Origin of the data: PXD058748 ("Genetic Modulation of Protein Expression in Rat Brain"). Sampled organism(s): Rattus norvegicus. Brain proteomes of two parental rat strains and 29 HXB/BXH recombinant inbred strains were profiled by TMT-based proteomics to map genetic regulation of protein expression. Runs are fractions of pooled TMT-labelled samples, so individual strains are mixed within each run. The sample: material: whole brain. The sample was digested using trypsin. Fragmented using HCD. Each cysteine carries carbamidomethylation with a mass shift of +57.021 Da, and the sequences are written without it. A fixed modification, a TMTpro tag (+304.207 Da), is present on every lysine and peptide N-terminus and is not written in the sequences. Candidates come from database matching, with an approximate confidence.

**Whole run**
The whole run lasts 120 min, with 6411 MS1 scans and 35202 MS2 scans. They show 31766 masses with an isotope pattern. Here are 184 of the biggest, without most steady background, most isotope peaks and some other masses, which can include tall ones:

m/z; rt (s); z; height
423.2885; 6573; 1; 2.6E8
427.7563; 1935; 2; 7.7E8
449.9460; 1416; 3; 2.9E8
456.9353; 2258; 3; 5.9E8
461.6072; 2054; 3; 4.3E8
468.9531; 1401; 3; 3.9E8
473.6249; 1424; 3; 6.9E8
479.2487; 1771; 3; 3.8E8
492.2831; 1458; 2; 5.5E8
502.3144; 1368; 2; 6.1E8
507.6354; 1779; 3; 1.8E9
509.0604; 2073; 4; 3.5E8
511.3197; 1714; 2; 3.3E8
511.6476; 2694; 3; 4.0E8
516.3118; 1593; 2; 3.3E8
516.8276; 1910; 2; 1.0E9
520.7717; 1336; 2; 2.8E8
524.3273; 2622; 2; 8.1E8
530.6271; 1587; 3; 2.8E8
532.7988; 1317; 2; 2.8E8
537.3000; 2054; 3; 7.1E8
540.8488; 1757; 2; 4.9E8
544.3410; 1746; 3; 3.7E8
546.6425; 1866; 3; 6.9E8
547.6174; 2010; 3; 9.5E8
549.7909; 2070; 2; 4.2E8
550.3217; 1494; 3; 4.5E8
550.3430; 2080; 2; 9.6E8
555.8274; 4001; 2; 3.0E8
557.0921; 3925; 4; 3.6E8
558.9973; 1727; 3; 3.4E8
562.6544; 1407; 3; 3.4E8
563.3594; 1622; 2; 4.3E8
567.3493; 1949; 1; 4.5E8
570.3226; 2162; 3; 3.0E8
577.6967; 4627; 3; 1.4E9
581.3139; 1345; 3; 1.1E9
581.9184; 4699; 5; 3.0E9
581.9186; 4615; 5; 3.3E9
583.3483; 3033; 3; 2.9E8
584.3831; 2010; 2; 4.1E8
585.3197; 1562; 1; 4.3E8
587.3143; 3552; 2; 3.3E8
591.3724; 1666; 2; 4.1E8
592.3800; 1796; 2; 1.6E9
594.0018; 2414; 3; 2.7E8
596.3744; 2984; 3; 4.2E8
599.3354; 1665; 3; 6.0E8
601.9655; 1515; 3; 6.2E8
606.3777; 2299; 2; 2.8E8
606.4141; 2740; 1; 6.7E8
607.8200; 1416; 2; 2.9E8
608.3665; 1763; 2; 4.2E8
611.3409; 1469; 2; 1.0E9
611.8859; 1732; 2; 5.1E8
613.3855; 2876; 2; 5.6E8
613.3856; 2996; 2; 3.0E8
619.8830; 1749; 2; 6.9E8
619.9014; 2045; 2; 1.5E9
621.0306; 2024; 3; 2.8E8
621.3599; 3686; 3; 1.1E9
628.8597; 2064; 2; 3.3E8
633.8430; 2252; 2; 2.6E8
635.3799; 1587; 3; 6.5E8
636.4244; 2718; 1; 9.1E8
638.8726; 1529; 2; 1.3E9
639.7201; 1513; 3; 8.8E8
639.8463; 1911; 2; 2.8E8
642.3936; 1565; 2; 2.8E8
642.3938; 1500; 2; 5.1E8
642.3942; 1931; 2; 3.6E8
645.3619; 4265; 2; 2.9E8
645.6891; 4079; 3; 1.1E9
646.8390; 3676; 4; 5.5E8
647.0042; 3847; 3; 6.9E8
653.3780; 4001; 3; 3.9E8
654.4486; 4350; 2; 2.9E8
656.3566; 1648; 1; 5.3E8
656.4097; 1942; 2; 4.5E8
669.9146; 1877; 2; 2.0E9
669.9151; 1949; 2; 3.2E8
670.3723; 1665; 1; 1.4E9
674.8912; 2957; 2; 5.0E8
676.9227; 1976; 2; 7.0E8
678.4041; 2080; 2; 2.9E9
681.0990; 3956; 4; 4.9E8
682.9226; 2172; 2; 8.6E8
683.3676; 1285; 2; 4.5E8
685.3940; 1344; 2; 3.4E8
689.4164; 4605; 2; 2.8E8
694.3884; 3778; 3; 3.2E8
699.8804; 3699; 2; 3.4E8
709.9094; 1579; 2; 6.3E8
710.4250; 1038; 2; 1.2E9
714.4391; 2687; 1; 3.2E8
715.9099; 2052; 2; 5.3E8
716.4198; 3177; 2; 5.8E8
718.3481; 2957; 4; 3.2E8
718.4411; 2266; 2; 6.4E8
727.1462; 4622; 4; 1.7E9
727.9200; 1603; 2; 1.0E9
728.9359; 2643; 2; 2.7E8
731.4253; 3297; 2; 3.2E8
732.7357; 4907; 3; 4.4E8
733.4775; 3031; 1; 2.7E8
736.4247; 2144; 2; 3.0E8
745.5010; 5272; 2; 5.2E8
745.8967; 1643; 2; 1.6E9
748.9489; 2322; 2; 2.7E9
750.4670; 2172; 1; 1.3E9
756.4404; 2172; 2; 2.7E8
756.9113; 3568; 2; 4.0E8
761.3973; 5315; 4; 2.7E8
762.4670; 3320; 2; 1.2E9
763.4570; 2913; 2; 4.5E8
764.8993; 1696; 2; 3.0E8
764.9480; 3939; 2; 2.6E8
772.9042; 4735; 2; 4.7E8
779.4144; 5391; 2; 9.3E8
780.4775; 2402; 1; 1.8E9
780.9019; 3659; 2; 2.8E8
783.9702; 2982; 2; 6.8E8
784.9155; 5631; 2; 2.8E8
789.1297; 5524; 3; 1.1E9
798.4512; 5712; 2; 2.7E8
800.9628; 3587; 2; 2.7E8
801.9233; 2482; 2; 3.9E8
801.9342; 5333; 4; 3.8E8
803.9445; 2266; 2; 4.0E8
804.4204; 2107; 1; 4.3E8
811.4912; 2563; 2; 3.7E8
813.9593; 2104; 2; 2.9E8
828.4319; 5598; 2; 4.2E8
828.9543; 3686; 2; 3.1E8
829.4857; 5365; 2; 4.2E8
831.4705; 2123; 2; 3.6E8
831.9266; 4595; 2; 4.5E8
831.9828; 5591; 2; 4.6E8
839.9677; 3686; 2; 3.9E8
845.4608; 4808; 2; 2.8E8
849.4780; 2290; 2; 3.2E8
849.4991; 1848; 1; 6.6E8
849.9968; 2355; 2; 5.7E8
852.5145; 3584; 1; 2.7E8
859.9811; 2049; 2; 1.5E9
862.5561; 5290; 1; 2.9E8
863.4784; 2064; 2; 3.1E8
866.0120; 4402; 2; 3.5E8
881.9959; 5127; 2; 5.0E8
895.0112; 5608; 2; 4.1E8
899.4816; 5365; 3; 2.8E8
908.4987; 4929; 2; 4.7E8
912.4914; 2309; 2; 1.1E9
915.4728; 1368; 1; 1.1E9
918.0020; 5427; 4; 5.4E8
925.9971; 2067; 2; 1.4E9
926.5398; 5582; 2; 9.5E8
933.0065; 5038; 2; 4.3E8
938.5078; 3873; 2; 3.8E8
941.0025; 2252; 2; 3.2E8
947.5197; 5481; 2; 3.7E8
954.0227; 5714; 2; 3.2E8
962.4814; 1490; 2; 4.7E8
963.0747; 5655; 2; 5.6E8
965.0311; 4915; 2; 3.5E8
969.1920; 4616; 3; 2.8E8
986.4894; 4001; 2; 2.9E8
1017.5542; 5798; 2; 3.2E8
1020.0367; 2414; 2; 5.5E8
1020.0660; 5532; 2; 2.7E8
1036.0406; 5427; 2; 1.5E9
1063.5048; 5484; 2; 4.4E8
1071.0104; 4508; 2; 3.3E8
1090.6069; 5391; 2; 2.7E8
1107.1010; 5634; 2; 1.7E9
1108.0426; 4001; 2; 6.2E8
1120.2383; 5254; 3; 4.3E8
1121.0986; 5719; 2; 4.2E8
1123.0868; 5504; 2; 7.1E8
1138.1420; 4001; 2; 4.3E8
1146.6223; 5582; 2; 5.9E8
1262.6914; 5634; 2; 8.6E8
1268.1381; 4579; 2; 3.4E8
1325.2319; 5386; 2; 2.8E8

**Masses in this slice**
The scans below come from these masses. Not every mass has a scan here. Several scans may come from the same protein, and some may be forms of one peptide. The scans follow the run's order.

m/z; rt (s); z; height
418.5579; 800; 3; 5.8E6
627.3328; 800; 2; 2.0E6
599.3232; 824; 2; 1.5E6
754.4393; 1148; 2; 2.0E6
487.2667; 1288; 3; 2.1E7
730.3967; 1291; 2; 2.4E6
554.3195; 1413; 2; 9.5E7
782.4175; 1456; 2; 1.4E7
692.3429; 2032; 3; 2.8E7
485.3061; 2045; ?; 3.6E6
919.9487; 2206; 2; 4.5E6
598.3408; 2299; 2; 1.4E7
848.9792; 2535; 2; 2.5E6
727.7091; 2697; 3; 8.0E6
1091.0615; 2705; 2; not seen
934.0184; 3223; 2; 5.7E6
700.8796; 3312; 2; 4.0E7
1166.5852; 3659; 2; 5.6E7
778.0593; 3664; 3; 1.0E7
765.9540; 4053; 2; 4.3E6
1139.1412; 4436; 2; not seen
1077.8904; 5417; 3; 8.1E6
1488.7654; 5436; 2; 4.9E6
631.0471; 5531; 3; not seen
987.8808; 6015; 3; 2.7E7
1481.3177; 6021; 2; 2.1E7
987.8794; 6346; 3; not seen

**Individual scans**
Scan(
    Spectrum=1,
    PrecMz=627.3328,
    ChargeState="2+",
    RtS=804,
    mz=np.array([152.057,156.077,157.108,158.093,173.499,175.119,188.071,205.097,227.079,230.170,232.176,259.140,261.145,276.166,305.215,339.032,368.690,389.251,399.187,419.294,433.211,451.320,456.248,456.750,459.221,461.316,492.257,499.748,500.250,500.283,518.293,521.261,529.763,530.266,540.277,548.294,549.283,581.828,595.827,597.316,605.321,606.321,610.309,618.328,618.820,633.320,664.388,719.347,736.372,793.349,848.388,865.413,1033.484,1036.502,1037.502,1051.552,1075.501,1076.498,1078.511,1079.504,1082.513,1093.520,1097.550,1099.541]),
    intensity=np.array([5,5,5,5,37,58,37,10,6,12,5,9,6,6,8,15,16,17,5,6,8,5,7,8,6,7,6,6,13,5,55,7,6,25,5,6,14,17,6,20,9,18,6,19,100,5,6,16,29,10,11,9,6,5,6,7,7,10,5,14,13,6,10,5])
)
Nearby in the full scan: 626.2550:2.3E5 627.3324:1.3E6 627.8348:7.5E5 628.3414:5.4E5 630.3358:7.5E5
Suggested sequence: RCDELTR
Confidence: firm
From: Probable ATP-dependent RNA helicase DDX5 (Ddx5, A0A8I6G4Y3)
What each peak is:
y1	175.119
y2	276.166
y3	389.251
y4	518.293
y5	633.320
y6	793.349
b1	461.316
b3	736.372
b4	865.413
b4²⁺	433.211
b6²⁺	540.277
y1-H2O	157.108
y1-NH3	158.093
y2-NH3	259.140
y4-H2O	500.283
b3-NH3	719.347
b4-NH3	848.388
precursor-H2O²⁺	618.328
precursor-NH3²⁺	618.820
intact tag	305.215

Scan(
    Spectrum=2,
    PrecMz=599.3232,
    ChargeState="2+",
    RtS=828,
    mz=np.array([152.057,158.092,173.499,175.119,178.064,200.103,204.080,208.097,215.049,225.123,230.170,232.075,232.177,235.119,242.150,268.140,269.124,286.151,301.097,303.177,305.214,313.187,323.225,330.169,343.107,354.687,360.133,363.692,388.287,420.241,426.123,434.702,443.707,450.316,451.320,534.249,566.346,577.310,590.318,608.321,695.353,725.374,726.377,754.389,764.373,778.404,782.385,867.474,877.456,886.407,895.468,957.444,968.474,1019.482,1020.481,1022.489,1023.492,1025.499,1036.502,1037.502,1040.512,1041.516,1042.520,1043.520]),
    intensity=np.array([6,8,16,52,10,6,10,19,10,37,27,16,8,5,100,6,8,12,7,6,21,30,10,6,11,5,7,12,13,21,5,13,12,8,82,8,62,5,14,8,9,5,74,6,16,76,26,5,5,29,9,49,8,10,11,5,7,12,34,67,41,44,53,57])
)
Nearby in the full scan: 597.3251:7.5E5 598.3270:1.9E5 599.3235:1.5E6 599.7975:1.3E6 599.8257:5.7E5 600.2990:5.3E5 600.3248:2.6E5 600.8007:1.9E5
Suggested sequence: DSTSSLQR
Confidence: firm
From: Inactive rhomboid protein 1 (Rhbdf1, Q499S9)
What each peak is:
y1	175.119
y2	303.177
y7	778.404
b1	420.241
b3	608.321
b4	695.353
b5	782.385
b6	895.468
y1-NH3	158.092
y2-NH3	286.151
b5-H2O	764.373
b6-H2O	877.456
a5	754.389
a6	867.474
intact tag	305.214

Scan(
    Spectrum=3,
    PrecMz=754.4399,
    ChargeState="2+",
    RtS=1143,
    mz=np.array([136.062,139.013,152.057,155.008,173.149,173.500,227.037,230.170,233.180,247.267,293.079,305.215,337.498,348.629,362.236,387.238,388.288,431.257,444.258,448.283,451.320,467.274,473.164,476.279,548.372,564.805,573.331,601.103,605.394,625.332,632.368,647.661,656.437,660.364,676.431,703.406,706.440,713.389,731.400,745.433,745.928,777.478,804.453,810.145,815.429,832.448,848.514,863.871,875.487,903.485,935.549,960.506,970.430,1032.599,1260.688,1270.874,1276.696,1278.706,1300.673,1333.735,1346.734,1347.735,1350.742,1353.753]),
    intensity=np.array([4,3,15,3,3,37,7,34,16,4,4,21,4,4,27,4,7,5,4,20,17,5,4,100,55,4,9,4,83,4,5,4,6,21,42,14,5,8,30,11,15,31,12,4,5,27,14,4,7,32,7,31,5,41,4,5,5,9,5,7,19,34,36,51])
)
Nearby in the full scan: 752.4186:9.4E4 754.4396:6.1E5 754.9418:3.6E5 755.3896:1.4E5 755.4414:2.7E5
Suggested sequence: GNPSATAGPK
Confidence: firm
From: Neuronal migration protein doublecortin (Dcx, Q9ESI7)
What each peak is:
y1	451.320
y2	548.372
y3	605.394
y4	676.431
y5	777.478
y6	848.514
y7	935.549
y8	1032.599
b1	362.236
b2	476.279
b3	573.331
b4	660.364
b5	731.400
b6	832.448
b7	903.485
b8	960.506
b5-H2O	713.389
b6-NH3	815.429
a2	448.283
a4	632.368
a5	703.406
a6	804.453
a7	875.487
precursor-H2O²⁺	745.433
precursor-NH3²⁺	745.928
intact tag	305.215

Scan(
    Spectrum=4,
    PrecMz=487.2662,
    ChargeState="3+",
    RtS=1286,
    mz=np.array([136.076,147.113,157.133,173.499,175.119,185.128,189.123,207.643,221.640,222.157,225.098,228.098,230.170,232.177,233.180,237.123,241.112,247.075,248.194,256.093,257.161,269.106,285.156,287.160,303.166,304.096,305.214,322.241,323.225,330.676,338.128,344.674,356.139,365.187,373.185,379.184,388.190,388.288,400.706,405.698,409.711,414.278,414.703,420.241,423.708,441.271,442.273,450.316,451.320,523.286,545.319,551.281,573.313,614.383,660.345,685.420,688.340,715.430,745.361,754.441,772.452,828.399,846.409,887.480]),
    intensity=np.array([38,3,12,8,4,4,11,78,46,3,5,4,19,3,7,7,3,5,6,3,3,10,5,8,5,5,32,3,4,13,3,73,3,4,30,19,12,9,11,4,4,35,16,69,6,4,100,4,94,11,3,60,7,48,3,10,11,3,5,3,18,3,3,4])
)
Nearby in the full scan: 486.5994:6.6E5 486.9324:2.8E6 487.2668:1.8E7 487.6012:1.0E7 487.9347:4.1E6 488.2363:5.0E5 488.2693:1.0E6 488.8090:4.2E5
Suggested sequence: DMHSAYK
Confidence: firm
From: U1 small nuclear ribonucleoprotein 70 kDa (Snrnp70, F7FIU1)
What each peak is:
y1	451.320
y2	614.383
y3	685.420
y4	772.452
b1	420.241
b2	551.281
b3	688.340
b3²⁺	344.674
b4²⁺	388.190
b5	846.409
b5²⁺	423.708
y4-H2O	754.441
b4-H2O²⁺	379.184
b5-H2O	828.399
b5-H2O²⁺	414.703
a2	523.286
a3	660.345
HS internal	225.098
MH-CO internal	241.112
MH internal	269.106
MHS-H2O internal	338.128
MHS internal	356.139
Y immonium	136.076
intact tag	305.214

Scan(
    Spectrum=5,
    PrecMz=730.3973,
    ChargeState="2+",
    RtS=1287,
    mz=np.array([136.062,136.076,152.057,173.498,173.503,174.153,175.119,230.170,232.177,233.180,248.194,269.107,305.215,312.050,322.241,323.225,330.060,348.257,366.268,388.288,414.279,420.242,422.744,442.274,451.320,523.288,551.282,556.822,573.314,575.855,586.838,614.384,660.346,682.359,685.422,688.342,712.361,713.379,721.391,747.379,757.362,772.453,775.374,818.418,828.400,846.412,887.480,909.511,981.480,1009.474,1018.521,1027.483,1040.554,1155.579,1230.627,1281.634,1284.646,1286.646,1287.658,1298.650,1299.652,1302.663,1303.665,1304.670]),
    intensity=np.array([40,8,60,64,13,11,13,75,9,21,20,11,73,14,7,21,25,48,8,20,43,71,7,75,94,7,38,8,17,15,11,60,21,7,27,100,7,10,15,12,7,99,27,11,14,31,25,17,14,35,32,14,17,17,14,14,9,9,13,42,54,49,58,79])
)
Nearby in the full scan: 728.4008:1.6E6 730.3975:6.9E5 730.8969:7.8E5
The same neutral mass as scan 4, in a different charge state and at about the same time. The peaks in common include scan 4's b1, b2, b3, b5, y1, y2, y3 and y4.
Suggested sequence: DMHSAYK
Confidence: firm
From: U1 small nuclear ribonucleoprotein 70 kDa (Snrnp70, F7FIU1)
What each peak is:
y1	451.320
y2	614.384
y3	685.422
y4	772.453
y5	909.511
y6	1040.554
b1	420.242
b2	551.282
b3	688.342
b4	775.374
b5	846.412
b6	1009.474
b4-H2O	757.362
b5-H2O	828.400
a2	523.288
a3	660.346
a4	747.379
a5	818.418
a6	981.480
precursor-H2O²⁺	721.391
Y immonium	136.076
intact tag	305.215

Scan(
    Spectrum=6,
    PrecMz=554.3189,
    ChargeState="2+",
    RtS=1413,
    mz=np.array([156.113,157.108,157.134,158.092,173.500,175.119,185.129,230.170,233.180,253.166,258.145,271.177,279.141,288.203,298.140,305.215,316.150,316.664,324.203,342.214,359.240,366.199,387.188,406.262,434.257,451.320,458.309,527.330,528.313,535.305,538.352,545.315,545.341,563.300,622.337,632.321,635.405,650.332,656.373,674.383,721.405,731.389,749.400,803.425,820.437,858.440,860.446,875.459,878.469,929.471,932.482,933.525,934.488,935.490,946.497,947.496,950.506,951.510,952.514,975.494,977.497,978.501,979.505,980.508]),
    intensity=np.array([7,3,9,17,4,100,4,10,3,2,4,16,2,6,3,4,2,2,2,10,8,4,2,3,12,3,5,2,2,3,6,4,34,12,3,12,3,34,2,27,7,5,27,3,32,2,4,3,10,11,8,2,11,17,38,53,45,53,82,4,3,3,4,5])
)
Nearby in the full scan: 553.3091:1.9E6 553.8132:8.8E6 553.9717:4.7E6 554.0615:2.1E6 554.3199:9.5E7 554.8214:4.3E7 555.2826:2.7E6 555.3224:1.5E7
Suggested sequence: EESGLIR
Confidence: good
From: Cadherin EGF LAG seven-pass G-type receptor 3 (Celsr3, O88278) (or a close relative)
What each peak is:
y1	175.119
y2	288.203
y4	458.309
y5	545.341
y6	674.383
b1	434.257
b2	563.300
b3	650.332
b5	820.437
b6	933.525
y1-H2O	157.108
y1-NH3	158.092
y2-NH3	271.177
y5-H2O	527.330
y5-NH3	528.313
y6-H2O	656.373
b3-H2O	632.321
a1	406.262
a2	535.305
a3	622.337
precursor-H2O²⁺	545.315
SGL internal	258.145
ESGL internal	387.188
intact tag	305.215

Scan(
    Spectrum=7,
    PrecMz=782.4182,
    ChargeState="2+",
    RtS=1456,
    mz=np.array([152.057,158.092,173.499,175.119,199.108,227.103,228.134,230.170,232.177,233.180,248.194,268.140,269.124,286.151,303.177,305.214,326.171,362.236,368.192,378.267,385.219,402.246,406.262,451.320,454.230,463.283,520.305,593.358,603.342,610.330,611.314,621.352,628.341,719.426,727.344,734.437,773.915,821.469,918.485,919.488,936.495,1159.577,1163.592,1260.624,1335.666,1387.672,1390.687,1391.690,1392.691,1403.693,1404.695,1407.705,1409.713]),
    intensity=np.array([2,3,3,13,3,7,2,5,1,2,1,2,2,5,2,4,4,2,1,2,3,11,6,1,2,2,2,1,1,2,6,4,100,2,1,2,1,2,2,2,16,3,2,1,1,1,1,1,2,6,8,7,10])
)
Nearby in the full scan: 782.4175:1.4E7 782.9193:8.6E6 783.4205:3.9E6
Suggested sequence: TGGTLSDPEVQR
Confidence: firm
From: DENN domain containing 1A (Dennd1a, A0ABK0LPF5)
What each peak is:
y1	175.119
y2	303.177
y3	402.246
y5	628.341
b1	406.262
b2	463.283
b3	520.305
b4	621.352
b5	734.437
b6	821.469
b7	936.495
y1-NH3	158.092
y2-NH3	286.151
y3-NH3	385.219
y5-H2O	610.330
y5-NH3	611.314
b4-H2O	603.342
b7-H2O	918.485
a1	378.267
a4	593.358
PE-CO internal	199.108
PE internal	227.103
VQ internal	228.134
PEV internal	326.171
PEVQ internal	454.230
intact tag	305.214
b7-H2O M+1	919.488

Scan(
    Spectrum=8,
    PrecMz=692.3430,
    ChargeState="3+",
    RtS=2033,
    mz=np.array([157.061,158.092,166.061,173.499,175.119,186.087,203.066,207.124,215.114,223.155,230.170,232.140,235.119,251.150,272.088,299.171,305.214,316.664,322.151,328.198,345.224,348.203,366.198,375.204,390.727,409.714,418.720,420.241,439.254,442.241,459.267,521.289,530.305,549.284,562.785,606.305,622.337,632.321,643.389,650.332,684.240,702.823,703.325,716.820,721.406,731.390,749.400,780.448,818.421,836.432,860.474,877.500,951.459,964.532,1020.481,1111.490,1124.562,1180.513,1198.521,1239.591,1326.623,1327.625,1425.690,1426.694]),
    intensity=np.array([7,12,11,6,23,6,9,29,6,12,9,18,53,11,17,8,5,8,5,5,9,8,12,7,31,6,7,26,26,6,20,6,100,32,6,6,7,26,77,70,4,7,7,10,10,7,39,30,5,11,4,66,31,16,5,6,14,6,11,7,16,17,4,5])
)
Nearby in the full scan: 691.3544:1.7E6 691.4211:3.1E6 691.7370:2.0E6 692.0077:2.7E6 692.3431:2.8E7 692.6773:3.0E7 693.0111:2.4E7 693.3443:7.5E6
Suggested sequence: DETVSDCSPHIANIGR
Confidence: firm
From: F-actin-capping protein subunit beta (Capzb, Q5XI32)
What each peak is:
y1	175.119
y2	232.140
y3	345.224
y4	459.267
y5	530.305
y6	643.389
y7	780.448
y7²⁺	390.727
y8	877.500
y8²⁺	439.254
y9	964.532
y10	1124.562
y10²⁺	562.785
y11	1239.591
y12	1326.623
y13	1425.690
b1	420.241
b2	549.284
b3	650.332
b4	749.400
b5	836.432
b6	951.459
b7	1111.490
b8	1198.521
b10²⁺	716.820
y1-NH3	158.092
y2-NH3	215.114
y3-NH3	328.198
y4-NH3	442.241
y8-NH3	860.474
b3-H2O	632.321
b4-H2O	731.390
b5-H2O	818.421
b8-H2O	1180.513
a2	521.289
a3	622.337
a4	721.406
AN internal	186.087
SD internal	203.066
PH-CO internal	207.124
HI-CO internal	223.155
PH internal	235.119
HI internal	251.150
IAN internal	299.171
SPH internal	322.151
PHI internal	348.203
intact tag	305.214
y12 M+1	1327.625
y13 M+1	1426.694

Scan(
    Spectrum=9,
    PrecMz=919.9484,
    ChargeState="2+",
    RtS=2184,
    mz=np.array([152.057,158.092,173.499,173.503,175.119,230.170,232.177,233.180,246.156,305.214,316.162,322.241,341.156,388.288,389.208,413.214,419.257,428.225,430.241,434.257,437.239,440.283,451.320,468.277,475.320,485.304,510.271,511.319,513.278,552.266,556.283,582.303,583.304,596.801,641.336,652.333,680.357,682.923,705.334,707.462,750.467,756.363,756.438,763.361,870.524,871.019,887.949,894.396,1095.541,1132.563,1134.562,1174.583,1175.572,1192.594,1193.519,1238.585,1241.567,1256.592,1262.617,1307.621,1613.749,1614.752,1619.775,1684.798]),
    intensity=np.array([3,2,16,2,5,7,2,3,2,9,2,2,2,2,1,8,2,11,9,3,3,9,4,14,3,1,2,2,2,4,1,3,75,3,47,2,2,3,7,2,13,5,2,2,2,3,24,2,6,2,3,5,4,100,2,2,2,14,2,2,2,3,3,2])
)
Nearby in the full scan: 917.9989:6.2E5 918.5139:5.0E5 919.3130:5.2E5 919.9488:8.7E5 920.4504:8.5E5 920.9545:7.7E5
Suggested sequence: YDPPLEDGAM[+15.9949]PSAR
Confidence: firm
From: F-actin-capping protein subunit beta (Capzb, Q5XI32)
What each peak is:
y1	175.119
y2	246.156
y4	430.241
y7	705.334
y12	1256.592
b1	468.277
b2	583.304
b3	680.357
b7	1134.562
b9	1262.617
y1-NH3	158.092
y3-NH3	316.162
y4-NH3	413.214
y5-CH4SO	513.278
y7-CH4SO	641.336
y8-CH4SO	756.363
y11-CH4SO	1095.541
y12-CH4SO	1192.594
y12-H2O	1238.585
y13-CH4SO	1307.621
a1	440.283
precursor-CH4SO²⁺	887.949
PPLE internal	437.239
PPLED internal	552.266
intact tag	305.214

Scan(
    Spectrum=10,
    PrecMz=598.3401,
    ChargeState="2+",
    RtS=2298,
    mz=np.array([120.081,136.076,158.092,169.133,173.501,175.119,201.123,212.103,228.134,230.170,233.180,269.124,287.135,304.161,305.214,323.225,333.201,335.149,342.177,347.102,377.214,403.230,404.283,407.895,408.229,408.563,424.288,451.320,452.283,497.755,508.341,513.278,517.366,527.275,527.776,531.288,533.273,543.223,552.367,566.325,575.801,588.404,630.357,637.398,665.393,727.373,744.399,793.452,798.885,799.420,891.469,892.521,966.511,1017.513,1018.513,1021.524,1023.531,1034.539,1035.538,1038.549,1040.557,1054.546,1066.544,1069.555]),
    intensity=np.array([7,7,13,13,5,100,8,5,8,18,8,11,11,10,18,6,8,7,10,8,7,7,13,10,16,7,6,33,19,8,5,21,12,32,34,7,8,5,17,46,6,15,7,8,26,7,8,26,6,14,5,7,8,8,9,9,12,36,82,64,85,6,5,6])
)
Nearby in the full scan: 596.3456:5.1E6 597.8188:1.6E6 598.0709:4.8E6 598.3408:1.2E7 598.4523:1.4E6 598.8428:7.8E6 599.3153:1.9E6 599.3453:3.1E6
Suggested sequence: FNVQVER
Confidence: firm
From: Sodium/potassium/calcium exchanger 2 (Slc24a2, O54701)
What each peak is:
y1	175.119
y2	304.161
y3	403.230
y4	531.288
y5	630.357
y6	744.399
b1	452.283
b2	566.325
b3	665.393
b4	793.452
b5	892.521
y1-NH3	158.092
y2-NH3	287.135
y4-H2O	513.278
y6-NH3	727.373
a1	424.288
a3	637.398
NVQ internal	342.177
F immonium	120.081
intact tag	305.214

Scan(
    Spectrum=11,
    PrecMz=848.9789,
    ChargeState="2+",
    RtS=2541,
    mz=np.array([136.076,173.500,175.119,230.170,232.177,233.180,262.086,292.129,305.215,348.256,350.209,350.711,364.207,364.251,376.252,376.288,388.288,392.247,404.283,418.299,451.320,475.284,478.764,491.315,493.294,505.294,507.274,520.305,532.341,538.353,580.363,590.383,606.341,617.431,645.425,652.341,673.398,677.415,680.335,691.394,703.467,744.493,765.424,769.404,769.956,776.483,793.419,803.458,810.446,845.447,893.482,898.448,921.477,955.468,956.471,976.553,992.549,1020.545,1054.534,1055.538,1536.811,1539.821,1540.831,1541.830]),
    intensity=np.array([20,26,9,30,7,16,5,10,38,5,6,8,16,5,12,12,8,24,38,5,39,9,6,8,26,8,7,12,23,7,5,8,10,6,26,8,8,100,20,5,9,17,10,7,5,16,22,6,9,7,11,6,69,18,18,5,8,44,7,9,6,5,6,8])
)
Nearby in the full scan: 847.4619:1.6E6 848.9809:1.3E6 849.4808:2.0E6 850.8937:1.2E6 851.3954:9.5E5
Suggested sequence: SQCLQVPEK
Confidence: firm
From: RCG53787 (Pdcd2l, A6JA87)
What each peak is:
y1	451.320
y2	580.363
y3	677.415
y4	776.483
b1	392.247
b2	520.305
b3	680.335
b4	793.419
b5	921.477
b6	1020.545
a1	364.251
a3	652.341
a4	765.424
a5	893.482
a6	992.549
intact tag	305.215

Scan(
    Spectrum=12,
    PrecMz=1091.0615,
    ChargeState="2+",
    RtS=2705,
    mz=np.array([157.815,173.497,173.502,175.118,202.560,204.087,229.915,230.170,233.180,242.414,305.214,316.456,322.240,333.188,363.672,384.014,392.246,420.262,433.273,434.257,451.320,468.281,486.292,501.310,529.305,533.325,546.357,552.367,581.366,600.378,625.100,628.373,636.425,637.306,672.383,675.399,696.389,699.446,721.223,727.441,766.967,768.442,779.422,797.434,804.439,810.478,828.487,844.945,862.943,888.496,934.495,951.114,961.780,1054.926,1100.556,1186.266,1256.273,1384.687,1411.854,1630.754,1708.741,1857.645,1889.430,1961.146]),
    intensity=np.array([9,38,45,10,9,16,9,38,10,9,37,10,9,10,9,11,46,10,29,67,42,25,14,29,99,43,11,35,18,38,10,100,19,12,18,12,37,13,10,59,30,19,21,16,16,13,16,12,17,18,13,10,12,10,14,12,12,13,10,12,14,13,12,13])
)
Suggested sequence: EVYTHFTCATDTK
Confidence: firm
From: Guanine nucleotide-binding protein G(i) subunit alpha-3 (Gnai3, P08753)
What each peak is:
y1	451.320
y2	552.367
y4	768.442
y7	1100.556
y9	1384.687
b1	434.257
b2	533.325
b3	696.389
b4	797.434
b5	934.495
b4-H2O	779.422
intact tag	305.214

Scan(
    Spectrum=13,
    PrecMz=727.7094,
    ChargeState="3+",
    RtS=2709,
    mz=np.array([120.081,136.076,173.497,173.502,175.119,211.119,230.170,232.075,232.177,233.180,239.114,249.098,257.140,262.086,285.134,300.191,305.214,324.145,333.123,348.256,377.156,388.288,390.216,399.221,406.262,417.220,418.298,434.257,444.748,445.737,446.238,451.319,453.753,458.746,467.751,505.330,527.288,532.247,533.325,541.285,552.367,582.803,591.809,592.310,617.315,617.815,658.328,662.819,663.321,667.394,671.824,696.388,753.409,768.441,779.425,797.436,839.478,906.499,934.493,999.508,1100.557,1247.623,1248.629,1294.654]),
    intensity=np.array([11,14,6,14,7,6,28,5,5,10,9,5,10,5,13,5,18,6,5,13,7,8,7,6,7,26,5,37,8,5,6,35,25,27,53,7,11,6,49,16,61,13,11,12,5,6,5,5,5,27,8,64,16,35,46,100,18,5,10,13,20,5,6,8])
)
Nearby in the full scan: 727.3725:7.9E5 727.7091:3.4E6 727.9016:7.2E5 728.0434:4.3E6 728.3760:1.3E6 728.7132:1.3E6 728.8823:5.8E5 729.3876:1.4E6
The same neutral mass as scan 12, in a different charge state and at about the same time. Recurring here: that scan's b2, b3, b4, b5, y1, y2, y4 and y7.
Suggested sequence: EVYTHFTCATDTK
Confidence: firm
From: Guanine nucleotide-binding protein G(i) subunit alpha-3 (Gnai3, P08753)
What each peak is:
y1	451.319
y2	552.367
y3	667.394
y4	768.441
y5	839.478
y6	999.508
y7	1100.557
y8	1247.623
b1	434.257
b2	533.325
b3	696.388
b4	797.436
b5	934.493
b5²⁺	467.751
b6²⁺	541.285
b7²⁺	591.809
b8²⁺	671.824
b4-H2O	779.425
b5-H2O²⁺	458.746
b7-H2O²⁺	582.803
b8-H2O²⁺	662.819
a1	406.262
a2	505.330
a5	906.499
TH-CO internal	211.119
CA internal	232.075
TH internal	239.114
HF-CO internal	257.140
TC internal	262.086
HF internal	285.134
TCA internal	333.123
F immonium	120.081
Y immonium	136.076
intact tag	305.214
b7²⁺ M+1	592.310
b8-H2O²⁺ M+1	663.321
y8 M+1	1248.629

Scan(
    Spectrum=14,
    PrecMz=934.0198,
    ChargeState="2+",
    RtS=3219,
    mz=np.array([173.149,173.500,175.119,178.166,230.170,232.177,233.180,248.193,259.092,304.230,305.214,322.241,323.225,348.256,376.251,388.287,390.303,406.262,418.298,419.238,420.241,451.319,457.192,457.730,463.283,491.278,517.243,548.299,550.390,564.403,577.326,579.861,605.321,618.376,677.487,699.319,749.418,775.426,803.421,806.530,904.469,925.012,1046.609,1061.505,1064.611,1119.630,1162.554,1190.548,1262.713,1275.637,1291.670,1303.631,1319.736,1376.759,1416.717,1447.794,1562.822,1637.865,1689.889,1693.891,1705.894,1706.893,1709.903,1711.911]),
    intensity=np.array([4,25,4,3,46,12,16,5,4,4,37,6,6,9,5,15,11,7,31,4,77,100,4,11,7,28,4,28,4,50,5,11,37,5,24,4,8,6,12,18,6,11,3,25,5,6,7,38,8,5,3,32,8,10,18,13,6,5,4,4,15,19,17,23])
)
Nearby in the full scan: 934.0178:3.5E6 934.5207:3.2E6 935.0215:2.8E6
Suggested sequence: DAGGPTEEELLK
Confidence: firm
From: Potassium channel tetramerization domain containing 3 (Kctd3, D3ZNX0)
What each peak is:
y1	451.319
y2	564.403
y3	677.487
y4	806.530
y6	1064.611
y8	1262.713
y9	1319.736
y10	1376.759
y11	1447.794
b1	420.241
b2	491.278
b3	548.299
b4	605.321
b6	803.421
b8	1061.505
b9	1190.548
b10	1303.631
b11	1416.717
y6-H2O	1046.609
a2	463.283
a4	577.326
a6	775.426
a9	1162.554
a10	1275.637
precursor-H2O²⁺	925.012
EE internal	259.092
PTEE internal	457.192
PTEEEL internal	699.319
intact tag	305.214

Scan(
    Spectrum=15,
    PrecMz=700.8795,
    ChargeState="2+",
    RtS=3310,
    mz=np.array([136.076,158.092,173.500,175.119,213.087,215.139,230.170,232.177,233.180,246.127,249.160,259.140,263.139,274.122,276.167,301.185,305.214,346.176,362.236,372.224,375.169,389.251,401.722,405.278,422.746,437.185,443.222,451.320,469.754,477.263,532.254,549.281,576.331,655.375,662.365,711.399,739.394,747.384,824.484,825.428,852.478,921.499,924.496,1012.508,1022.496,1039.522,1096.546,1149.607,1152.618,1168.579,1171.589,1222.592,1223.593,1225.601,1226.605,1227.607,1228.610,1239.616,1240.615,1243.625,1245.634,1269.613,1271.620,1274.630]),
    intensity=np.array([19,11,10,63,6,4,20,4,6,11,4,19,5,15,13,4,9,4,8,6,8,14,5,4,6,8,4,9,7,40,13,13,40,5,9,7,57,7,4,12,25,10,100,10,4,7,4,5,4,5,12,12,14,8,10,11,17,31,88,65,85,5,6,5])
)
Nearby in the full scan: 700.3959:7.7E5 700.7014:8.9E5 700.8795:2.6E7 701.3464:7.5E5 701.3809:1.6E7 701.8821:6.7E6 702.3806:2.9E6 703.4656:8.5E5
Suggested sequence: GDVYICLTR
Confidence: firm
From: Leucine-rich glioma-inactivated protein 1 (Lgi1, Q8K4Y5)
What each peak is:
y1	175.119
y2	276.167
y3	389.251
y4	549.281
y5	662.365
y6	825.428
y7	924.496
y8	1039.522
b1	362.236
b2	477.263
b3	576.331
b4	739.394
b5	852.478
b6	1012.508
y1-NH3	158.092
y2-NH3	259.140
y3-NH3	372.224
y4-NH3	532.254
y8-NH3	1022.496
a4	711.399
a5	824.484
LT internal	215.139
IC-CO internal	246.127
VY internal	263.139
IC internal	274.122
CLT internal	375.169
YIC internal	437.185
Y immonium	136.076
intact tag	305.214

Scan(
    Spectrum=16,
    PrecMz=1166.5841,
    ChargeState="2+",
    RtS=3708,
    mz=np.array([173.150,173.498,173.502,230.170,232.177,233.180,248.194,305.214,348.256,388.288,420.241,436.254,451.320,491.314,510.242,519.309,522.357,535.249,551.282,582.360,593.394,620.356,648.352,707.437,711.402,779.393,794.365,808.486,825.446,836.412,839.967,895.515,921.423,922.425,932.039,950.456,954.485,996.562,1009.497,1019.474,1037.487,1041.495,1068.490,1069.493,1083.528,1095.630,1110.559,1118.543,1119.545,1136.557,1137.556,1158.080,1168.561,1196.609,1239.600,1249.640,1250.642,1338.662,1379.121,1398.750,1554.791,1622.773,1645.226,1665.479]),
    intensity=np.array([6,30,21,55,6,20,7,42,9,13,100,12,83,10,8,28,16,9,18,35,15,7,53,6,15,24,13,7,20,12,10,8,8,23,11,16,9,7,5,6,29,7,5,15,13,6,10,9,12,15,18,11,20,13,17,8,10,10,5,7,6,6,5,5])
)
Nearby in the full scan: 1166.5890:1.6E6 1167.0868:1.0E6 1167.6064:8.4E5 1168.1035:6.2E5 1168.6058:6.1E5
Suggested sequence: DVEMGNSVIEENEMK
Confidence: firm
From: Excitatory amino acid transporter 1 (Slc1a3, P24942)
What each peak is:
y1	451.320
y2	582.360
y3	711.402
y4	825.446
y5	954.485
y6	1083.528
y7	1196.609
b1	420.241
b2	519.309
b3	648.352
b4	779.393
b5	836.412
b6	950.456
b7	1037.487
b8	1136.557
b9	1249.640
b7-H2O	1019.474
b8-H2O	1118.543
a2	491.314
a3	620.356
a7	1009.497
precursor-NH3²⁺	1158.080
intact tag	305.214
b8-H2O M+1	1119.545
b8 M+1	1137.556
b9 M+1	1250.642

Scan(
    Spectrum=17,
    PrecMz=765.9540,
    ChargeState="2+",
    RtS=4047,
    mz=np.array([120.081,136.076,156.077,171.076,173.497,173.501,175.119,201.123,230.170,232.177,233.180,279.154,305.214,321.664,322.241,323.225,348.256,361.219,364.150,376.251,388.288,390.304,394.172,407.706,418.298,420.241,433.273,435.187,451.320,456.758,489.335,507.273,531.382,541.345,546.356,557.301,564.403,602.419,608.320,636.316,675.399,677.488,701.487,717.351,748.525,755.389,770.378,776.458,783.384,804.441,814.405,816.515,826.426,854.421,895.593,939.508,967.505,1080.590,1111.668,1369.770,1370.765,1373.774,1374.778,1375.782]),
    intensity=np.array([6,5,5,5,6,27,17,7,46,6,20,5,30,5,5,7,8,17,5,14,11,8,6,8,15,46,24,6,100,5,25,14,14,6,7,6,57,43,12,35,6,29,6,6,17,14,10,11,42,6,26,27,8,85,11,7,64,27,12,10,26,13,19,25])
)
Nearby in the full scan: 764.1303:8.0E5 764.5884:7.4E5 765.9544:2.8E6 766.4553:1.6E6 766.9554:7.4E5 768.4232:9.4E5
Suggested sequence: DSEFAIIK
Confidence: firm
From: RB1-inducible coiled-coil protein 1 (Rb1cc1, D3ZHK4)
What each peak is:
y1	451.320
y2	564.403
y3	677.488
y4	748.525
y5	895.593
y7	1111.668
b1	420.241
b2	507.273
b3	636.316
b4	783.384
b5	854.421
b6	967.505
b7	1080.590
a3	608.320
a4	755.389
a5	826.426
a6	939.508
SEF internal	364.150
SEFA internal	435.187
F immonium	120.081
intact tag	305.214

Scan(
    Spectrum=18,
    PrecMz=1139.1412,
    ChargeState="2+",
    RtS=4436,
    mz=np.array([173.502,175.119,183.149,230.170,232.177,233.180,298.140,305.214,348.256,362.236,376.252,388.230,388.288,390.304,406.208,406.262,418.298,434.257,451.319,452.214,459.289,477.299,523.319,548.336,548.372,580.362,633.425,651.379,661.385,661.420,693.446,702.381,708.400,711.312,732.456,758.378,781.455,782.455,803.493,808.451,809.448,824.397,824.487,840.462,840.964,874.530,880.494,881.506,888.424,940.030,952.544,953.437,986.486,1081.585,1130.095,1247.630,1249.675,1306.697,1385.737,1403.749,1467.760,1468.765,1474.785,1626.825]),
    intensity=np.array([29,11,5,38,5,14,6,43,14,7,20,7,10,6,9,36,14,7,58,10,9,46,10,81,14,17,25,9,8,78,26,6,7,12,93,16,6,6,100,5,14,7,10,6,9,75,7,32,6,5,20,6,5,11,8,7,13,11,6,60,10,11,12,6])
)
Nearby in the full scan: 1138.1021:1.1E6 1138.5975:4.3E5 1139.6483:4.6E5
Suggested sequence: TAALAAAPGPAEAGMLEK
Confidence: firm
From: Protein kinase AMP-activated non-catalytic subunit gamma 2 (Prkag2, A0A140UHX4)
What each peak is:
y1	451.319
y2	580.362
y3	693.446
y4	824.487
y5	881.506
y6	952.544
y7	1081.585
y9	1249.675
y10	1306.697
y11	1403.749
y11²⁺	702.381
y12	1474.785
b1	406.262
b2	477.299
b3	548.336
b4	661.420
b5	732.456
b6	803.493
b7	874.530
y11-H2O	1385.737
b2-H2O	459.289
a4	633.425
PAE internal	298.140
PGPAE internal	452.214
intact tag	305.214

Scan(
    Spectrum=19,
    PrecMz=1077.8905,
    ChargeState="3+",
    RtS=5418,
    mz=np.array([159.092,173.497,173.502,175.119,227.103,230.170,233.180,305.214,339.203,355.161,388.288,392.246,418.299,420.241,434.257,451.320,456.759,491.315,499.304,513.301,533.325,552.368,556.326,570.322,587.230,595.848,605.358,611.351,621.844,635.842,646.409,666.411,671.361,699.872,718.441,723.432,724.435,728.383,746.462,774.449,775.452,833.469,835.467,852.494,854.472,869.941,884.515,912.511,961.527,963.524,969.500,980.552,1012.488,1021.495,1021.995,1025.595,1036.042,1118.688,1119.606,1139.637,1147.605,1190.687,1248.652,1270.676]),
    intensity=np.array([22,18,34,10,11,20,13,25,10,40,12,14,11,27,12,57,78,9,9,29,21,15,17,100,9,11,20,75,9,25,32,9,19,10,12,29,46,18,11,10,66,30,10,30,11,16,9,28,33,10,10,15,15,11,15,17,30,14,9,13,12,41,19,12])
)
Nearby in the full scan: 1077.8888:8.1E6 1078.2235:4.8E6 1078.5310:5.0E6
Suggested sequence: DIIEHLNMAGGPADTSDPLQQICK
Confidence: firm
From: Nuclear pore glycoprotein p62 (Nup62, P17955)
What each peak is:
y1	451.320
y2	611.351
y3	724.435
y4	852.494
y5	980.552
y7	1190.687
y7²⁺	595.848
b1	420.241
b2	533.325
b3	646.409
b4	775.452
b5	912.511
b5²⁺	456.759
b6	1025.595
b6²⁺	513.301
b7	1139.637
b7²⁺	570.322
b8	1270.676
b8²⁺	635.842
b9²⁺	671.361
b10²⁺	699.872
b11²⁺	728.383
b14²⁺	869.941
b17²⁺	1021.495
y4-NH3	835.467
y5-NH3	963.524
b17-H2O²⁺	1012.488
a1	392.246
a5	884.515
PLQ internal	339.203
PADTSD internal	587.230
intact tag	305.214
b17²⁺ M+1	1021.995

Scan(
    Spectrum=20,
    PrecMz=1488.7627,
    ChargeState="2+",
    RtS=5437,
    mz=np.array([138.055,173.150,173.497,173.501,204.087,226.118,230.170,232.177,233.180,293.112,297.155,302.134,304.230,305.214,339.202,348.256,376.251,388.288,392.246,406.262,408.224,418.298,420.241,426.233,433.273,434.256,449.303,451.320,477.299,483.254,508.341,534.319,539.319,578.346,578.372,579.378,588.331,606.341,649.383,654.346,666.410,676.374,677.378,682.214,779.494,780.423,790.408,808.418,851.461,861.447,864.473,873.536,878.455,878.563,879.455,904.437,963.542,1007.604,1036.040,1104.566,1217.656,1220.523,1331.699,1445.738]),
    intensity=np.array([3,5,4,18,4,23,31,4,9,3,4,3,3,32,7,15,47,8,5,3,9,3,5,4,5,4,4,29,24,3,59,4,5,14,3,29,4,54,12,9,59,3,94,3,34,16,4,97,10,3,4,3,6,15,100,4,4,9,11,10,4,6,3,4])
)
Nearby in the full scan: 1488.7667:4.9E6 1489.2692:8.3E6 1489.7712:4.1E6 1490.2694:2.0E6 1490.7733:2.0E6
Suggested sequence: ATEAMAPQLSLDNCYEVLSAGK
Confidence: firm
From: Kelch repeat and BTB domain containing 11 (Kbtbd11, D4A5J1)
What each peak is:
y1	451.320
y2	508.341
y3	579.378
y4	666.410
y5	779.494
y6	878.563
y7	1007.604
b1	376.251
b2	477.299
b3	606.341
b4	677.378
b5	808.418
b6	879.455
b8	1104.566
b9	1217.656
y4-NH3	649.383
b3-H2O	588.331
b5-H2O	790.408
b6-H2O	861.447
a1	348.256
a2	449.303
a3	578.346
a5	780.423
a6	851.461
PQ internal	226.118
YE internal	293.112
APQ internal	297.155
TEA internal	302.134
PQL internal	339.202
PQLS internal	426.233
PQLSL internal	539.319
PQLSLD internal	654.346
intact tag	305.214

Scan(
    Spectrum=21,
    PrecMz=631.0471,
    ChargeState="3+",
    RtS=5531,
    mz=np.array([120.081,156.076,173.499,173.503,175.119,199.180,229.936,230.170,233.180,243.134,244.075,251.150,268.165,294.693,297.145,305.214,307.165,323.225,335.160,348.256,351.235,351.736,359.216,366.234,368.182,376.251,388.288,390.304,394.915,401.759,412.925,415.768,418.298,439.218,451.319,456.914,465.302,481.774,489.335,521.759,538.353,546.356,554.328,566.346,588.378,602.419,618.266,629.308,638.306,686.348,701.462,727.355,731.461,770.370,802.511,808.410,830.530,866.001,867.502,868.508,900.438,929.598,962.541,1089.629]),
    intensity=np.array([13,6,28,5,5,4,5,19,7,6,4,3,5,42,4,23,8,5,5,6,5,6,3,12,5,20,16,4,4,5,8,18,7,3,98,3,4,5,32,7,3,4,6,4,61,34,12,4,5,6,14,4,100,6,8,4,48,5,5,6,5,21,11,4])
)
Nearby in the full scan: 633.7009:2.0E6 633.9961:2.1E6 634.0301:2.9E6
Suggested sequence: ALLEVVCTLHK
Confidence: firm
From: Phosphorylase b kinase gamma catalytic chain, skeletal muscle/heart isoform (Phkg1, P13286)
What each peak is:
y1	451.319
y2	588.378
y2²⁺	294.693
y3	701.462
y3²⁺	351.235
y4	802.511
y4²⁺	401.759
y5	962.541
y5²⁺	481.774
b1	376.251
b2	489.335
b3	602.419
b4	731.461
b5	830.530
b6	929.598
b7	1089.629
a1	348.256
LE internal	243.134
LH internal	251.150
intact tag	305.214

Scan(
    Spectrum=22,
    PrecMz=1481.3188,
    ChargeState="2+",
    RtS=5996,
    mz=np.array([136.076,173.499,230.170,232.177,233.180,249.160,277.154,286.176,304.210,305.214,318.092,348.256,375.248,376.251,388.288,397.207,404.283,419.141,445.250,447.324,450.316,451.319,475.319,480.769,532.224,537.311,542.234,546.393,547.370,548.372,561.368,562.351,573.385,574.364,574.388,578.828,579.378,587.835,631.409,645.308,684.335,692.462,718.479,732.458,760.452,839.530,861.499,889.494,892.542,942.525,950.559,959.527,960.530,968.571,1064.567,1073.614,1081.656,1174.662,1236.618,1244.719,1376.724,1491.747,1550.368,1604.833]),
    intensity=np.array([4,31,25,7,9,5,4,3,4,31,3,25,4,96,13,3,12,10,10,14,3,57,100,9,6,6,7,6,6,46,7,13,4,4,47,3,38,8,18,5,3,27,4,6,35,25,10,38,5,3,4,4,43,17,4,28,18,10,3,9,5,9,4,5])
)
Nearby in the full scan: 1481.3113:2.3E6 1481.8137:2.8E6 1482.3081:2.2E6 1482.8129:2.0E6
Suggested sequence: AVVGEEALTSDDLLYLEFLQK
Confidence: firm
From: V-type proton ATPase subunit B, brain isoform (Atp6v1b2, P62815)
What each peak is:
y1	451.319
y2	579.378
y3	692.462
y4	839.530
y5	968.571
y6	1081.656
y7	1244.719
b1	376.251
b2	475.319
b3	574.388
b4	631.409
b5	760.452
b6	889.494
b7	960.530
b8	1073.614
b9	1174.662
b11	1376.724
b12	1491.747
b13	1604.833
y2-H2O	561.368
y2-NH3	562.351
y5-H2O	950.559
b7-H2O	942.525
a1	348.256
a2	447.324
a3	546.393
a5	732.458
a6	861.499
LY-CO internal	249.160
LY internal	277.154
ALT internal	286.176
SDD internal	318.092
TSDD internal	419.141
Y immonium	136.076
intact tag	305.214

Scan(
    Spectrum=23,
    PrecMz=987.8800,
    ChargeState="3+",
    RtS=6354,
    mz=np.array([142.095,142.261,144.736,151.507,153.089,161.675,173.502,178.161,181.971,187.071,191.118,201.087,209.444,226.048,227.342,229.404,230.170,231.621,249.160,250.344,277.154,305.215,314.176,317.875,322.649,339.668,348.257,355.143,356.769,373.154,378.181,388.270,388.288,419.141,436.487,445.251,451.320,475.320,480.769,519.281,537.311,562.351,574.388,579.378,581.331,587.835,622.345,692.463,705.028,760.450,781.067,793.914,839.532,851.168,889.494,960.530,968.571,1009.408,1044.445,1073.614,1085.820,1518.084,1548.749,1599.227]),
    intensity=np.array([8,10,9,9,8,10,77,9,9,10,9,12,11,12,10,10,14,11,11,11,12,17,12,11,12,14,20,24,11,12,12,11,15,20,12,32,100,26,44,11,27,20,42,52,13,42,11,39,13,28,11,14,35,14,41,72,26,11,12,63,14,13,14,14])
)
The same neutral mass as scan 22, in a different charge state, but 6 min later. The peaks in common include scan 22's b6, b7, b8, y1, y2, y3, y4 and y5.
Suggested sequence: AVVGEEALTSDDLLYLEFLQK
Confidence: firm
From: V-type proton ATPase subunit B, brain isoform (Atp6v1b2, P62815)
What each peak is:
y1	451.320
y2	579.378
y3	692.463
y4	839.532
y5	968.571
b2	475.320
b3	574.388
b5	760.450
b6	889.494
b7	960.530
b8	1073.614
y2-NH3	562.351
a1	348.257
GE internal	187.071
EA internal	201.087
LY-CO internal	249.160
LY internal	277.154
TSDD internal	419.141
LYLE internal	519.281
intact tag	305.215

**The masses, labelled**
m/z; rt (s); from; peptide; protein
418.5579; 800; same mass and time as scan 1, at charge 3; RCDELTR; Ddx5
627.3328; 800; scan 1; RCDELTR; Ddx5
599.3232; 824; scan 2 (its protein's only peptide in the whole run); DSTSSLQR; Rhbdf1 (rests on one peptide)
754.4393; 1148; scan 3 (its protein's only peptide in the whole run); GNPSATAGPK; Dcx (rests on one peptide)
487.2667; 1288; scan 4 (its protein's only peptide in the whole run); DMHSAYK; Snrnp70 (rests on one peptide)
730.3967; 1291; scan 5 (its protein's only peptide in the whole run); DMHSAYK; Snrnp70 (rests on one peptide)
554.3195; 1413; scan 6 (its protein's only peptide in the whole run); EESGLIR; Celsr3 (or a close relative) (rests on one peptide)
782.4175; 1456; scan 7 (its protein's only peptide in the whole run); TGGTLSDPEVQR; Dennd1a (rests on one peptide)
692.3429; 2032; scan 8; DETVSDCSPHIANIGR; Capzb
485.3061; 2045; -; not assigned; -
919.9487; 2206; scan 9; YDPPLEDGAM[+15.9949]PSAR; Capzb
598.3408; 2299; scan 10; FNVQVER; Slc24a2
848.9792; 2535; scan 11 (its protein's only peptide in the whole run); SQCLQVPEK; Pdcd2l (rests on one peptide)
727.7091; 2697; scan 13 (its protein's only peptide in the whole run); EVYTHFTCATDTK; Gnai3 (rests on one peptide)
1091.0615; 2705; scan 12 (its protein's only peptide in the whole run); EVYTHFTCATDTK; Gnai3 (rests on one peptide)
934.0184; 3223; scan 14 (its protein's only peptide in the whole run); DAGGPTEEELLK; Kctd3 (rests on one peptide)
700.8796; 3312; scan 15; GDVYICLTR; Lgi1
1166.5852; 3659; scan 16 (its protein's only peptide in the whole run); DVEMGNSVIEENEMK; Slc1a3 (rests on one peptide)
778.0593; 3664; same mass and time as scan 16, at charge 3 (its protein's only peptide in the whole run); DVEMGNSVIEENEMK; Slc1a3 (rests on one peptide)
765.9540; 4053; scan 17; DSEFAIIK; Rb1cc1
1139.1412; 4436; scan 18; TAALAAAPGPAEAGMLEK; Prkag2
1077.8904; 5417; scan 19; DIIEHLNMAGGPADTSDPLQQICK; Nup62
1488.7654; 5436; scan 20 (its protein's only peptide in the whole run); ATEAMAPQLSLDNCYEVLSAGK; Kbtbd11 (rests on one peptide)
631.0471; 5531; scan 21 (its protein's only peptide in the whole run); ALLEVVCTLHK; Phkg1 (rests on one peptide)
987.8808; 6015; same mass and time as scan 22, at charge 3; AVVGEEALTSDDLLYLEFLQK; Atp6v1b2
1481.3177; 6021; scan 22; AVVGEEALTSDDLLYLEFLQK; Atp6v1b2
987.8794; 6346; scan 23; AVVGEEALTSDDLLYLEFLQK; Atp6v1b2

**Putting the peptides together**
- Scans 8 and 9: 2 peptides of F-actin-capping protein subunit beta (Capzb, Q5XI32). These scans cover residues 79-92 and 200-215 of its 272 residues.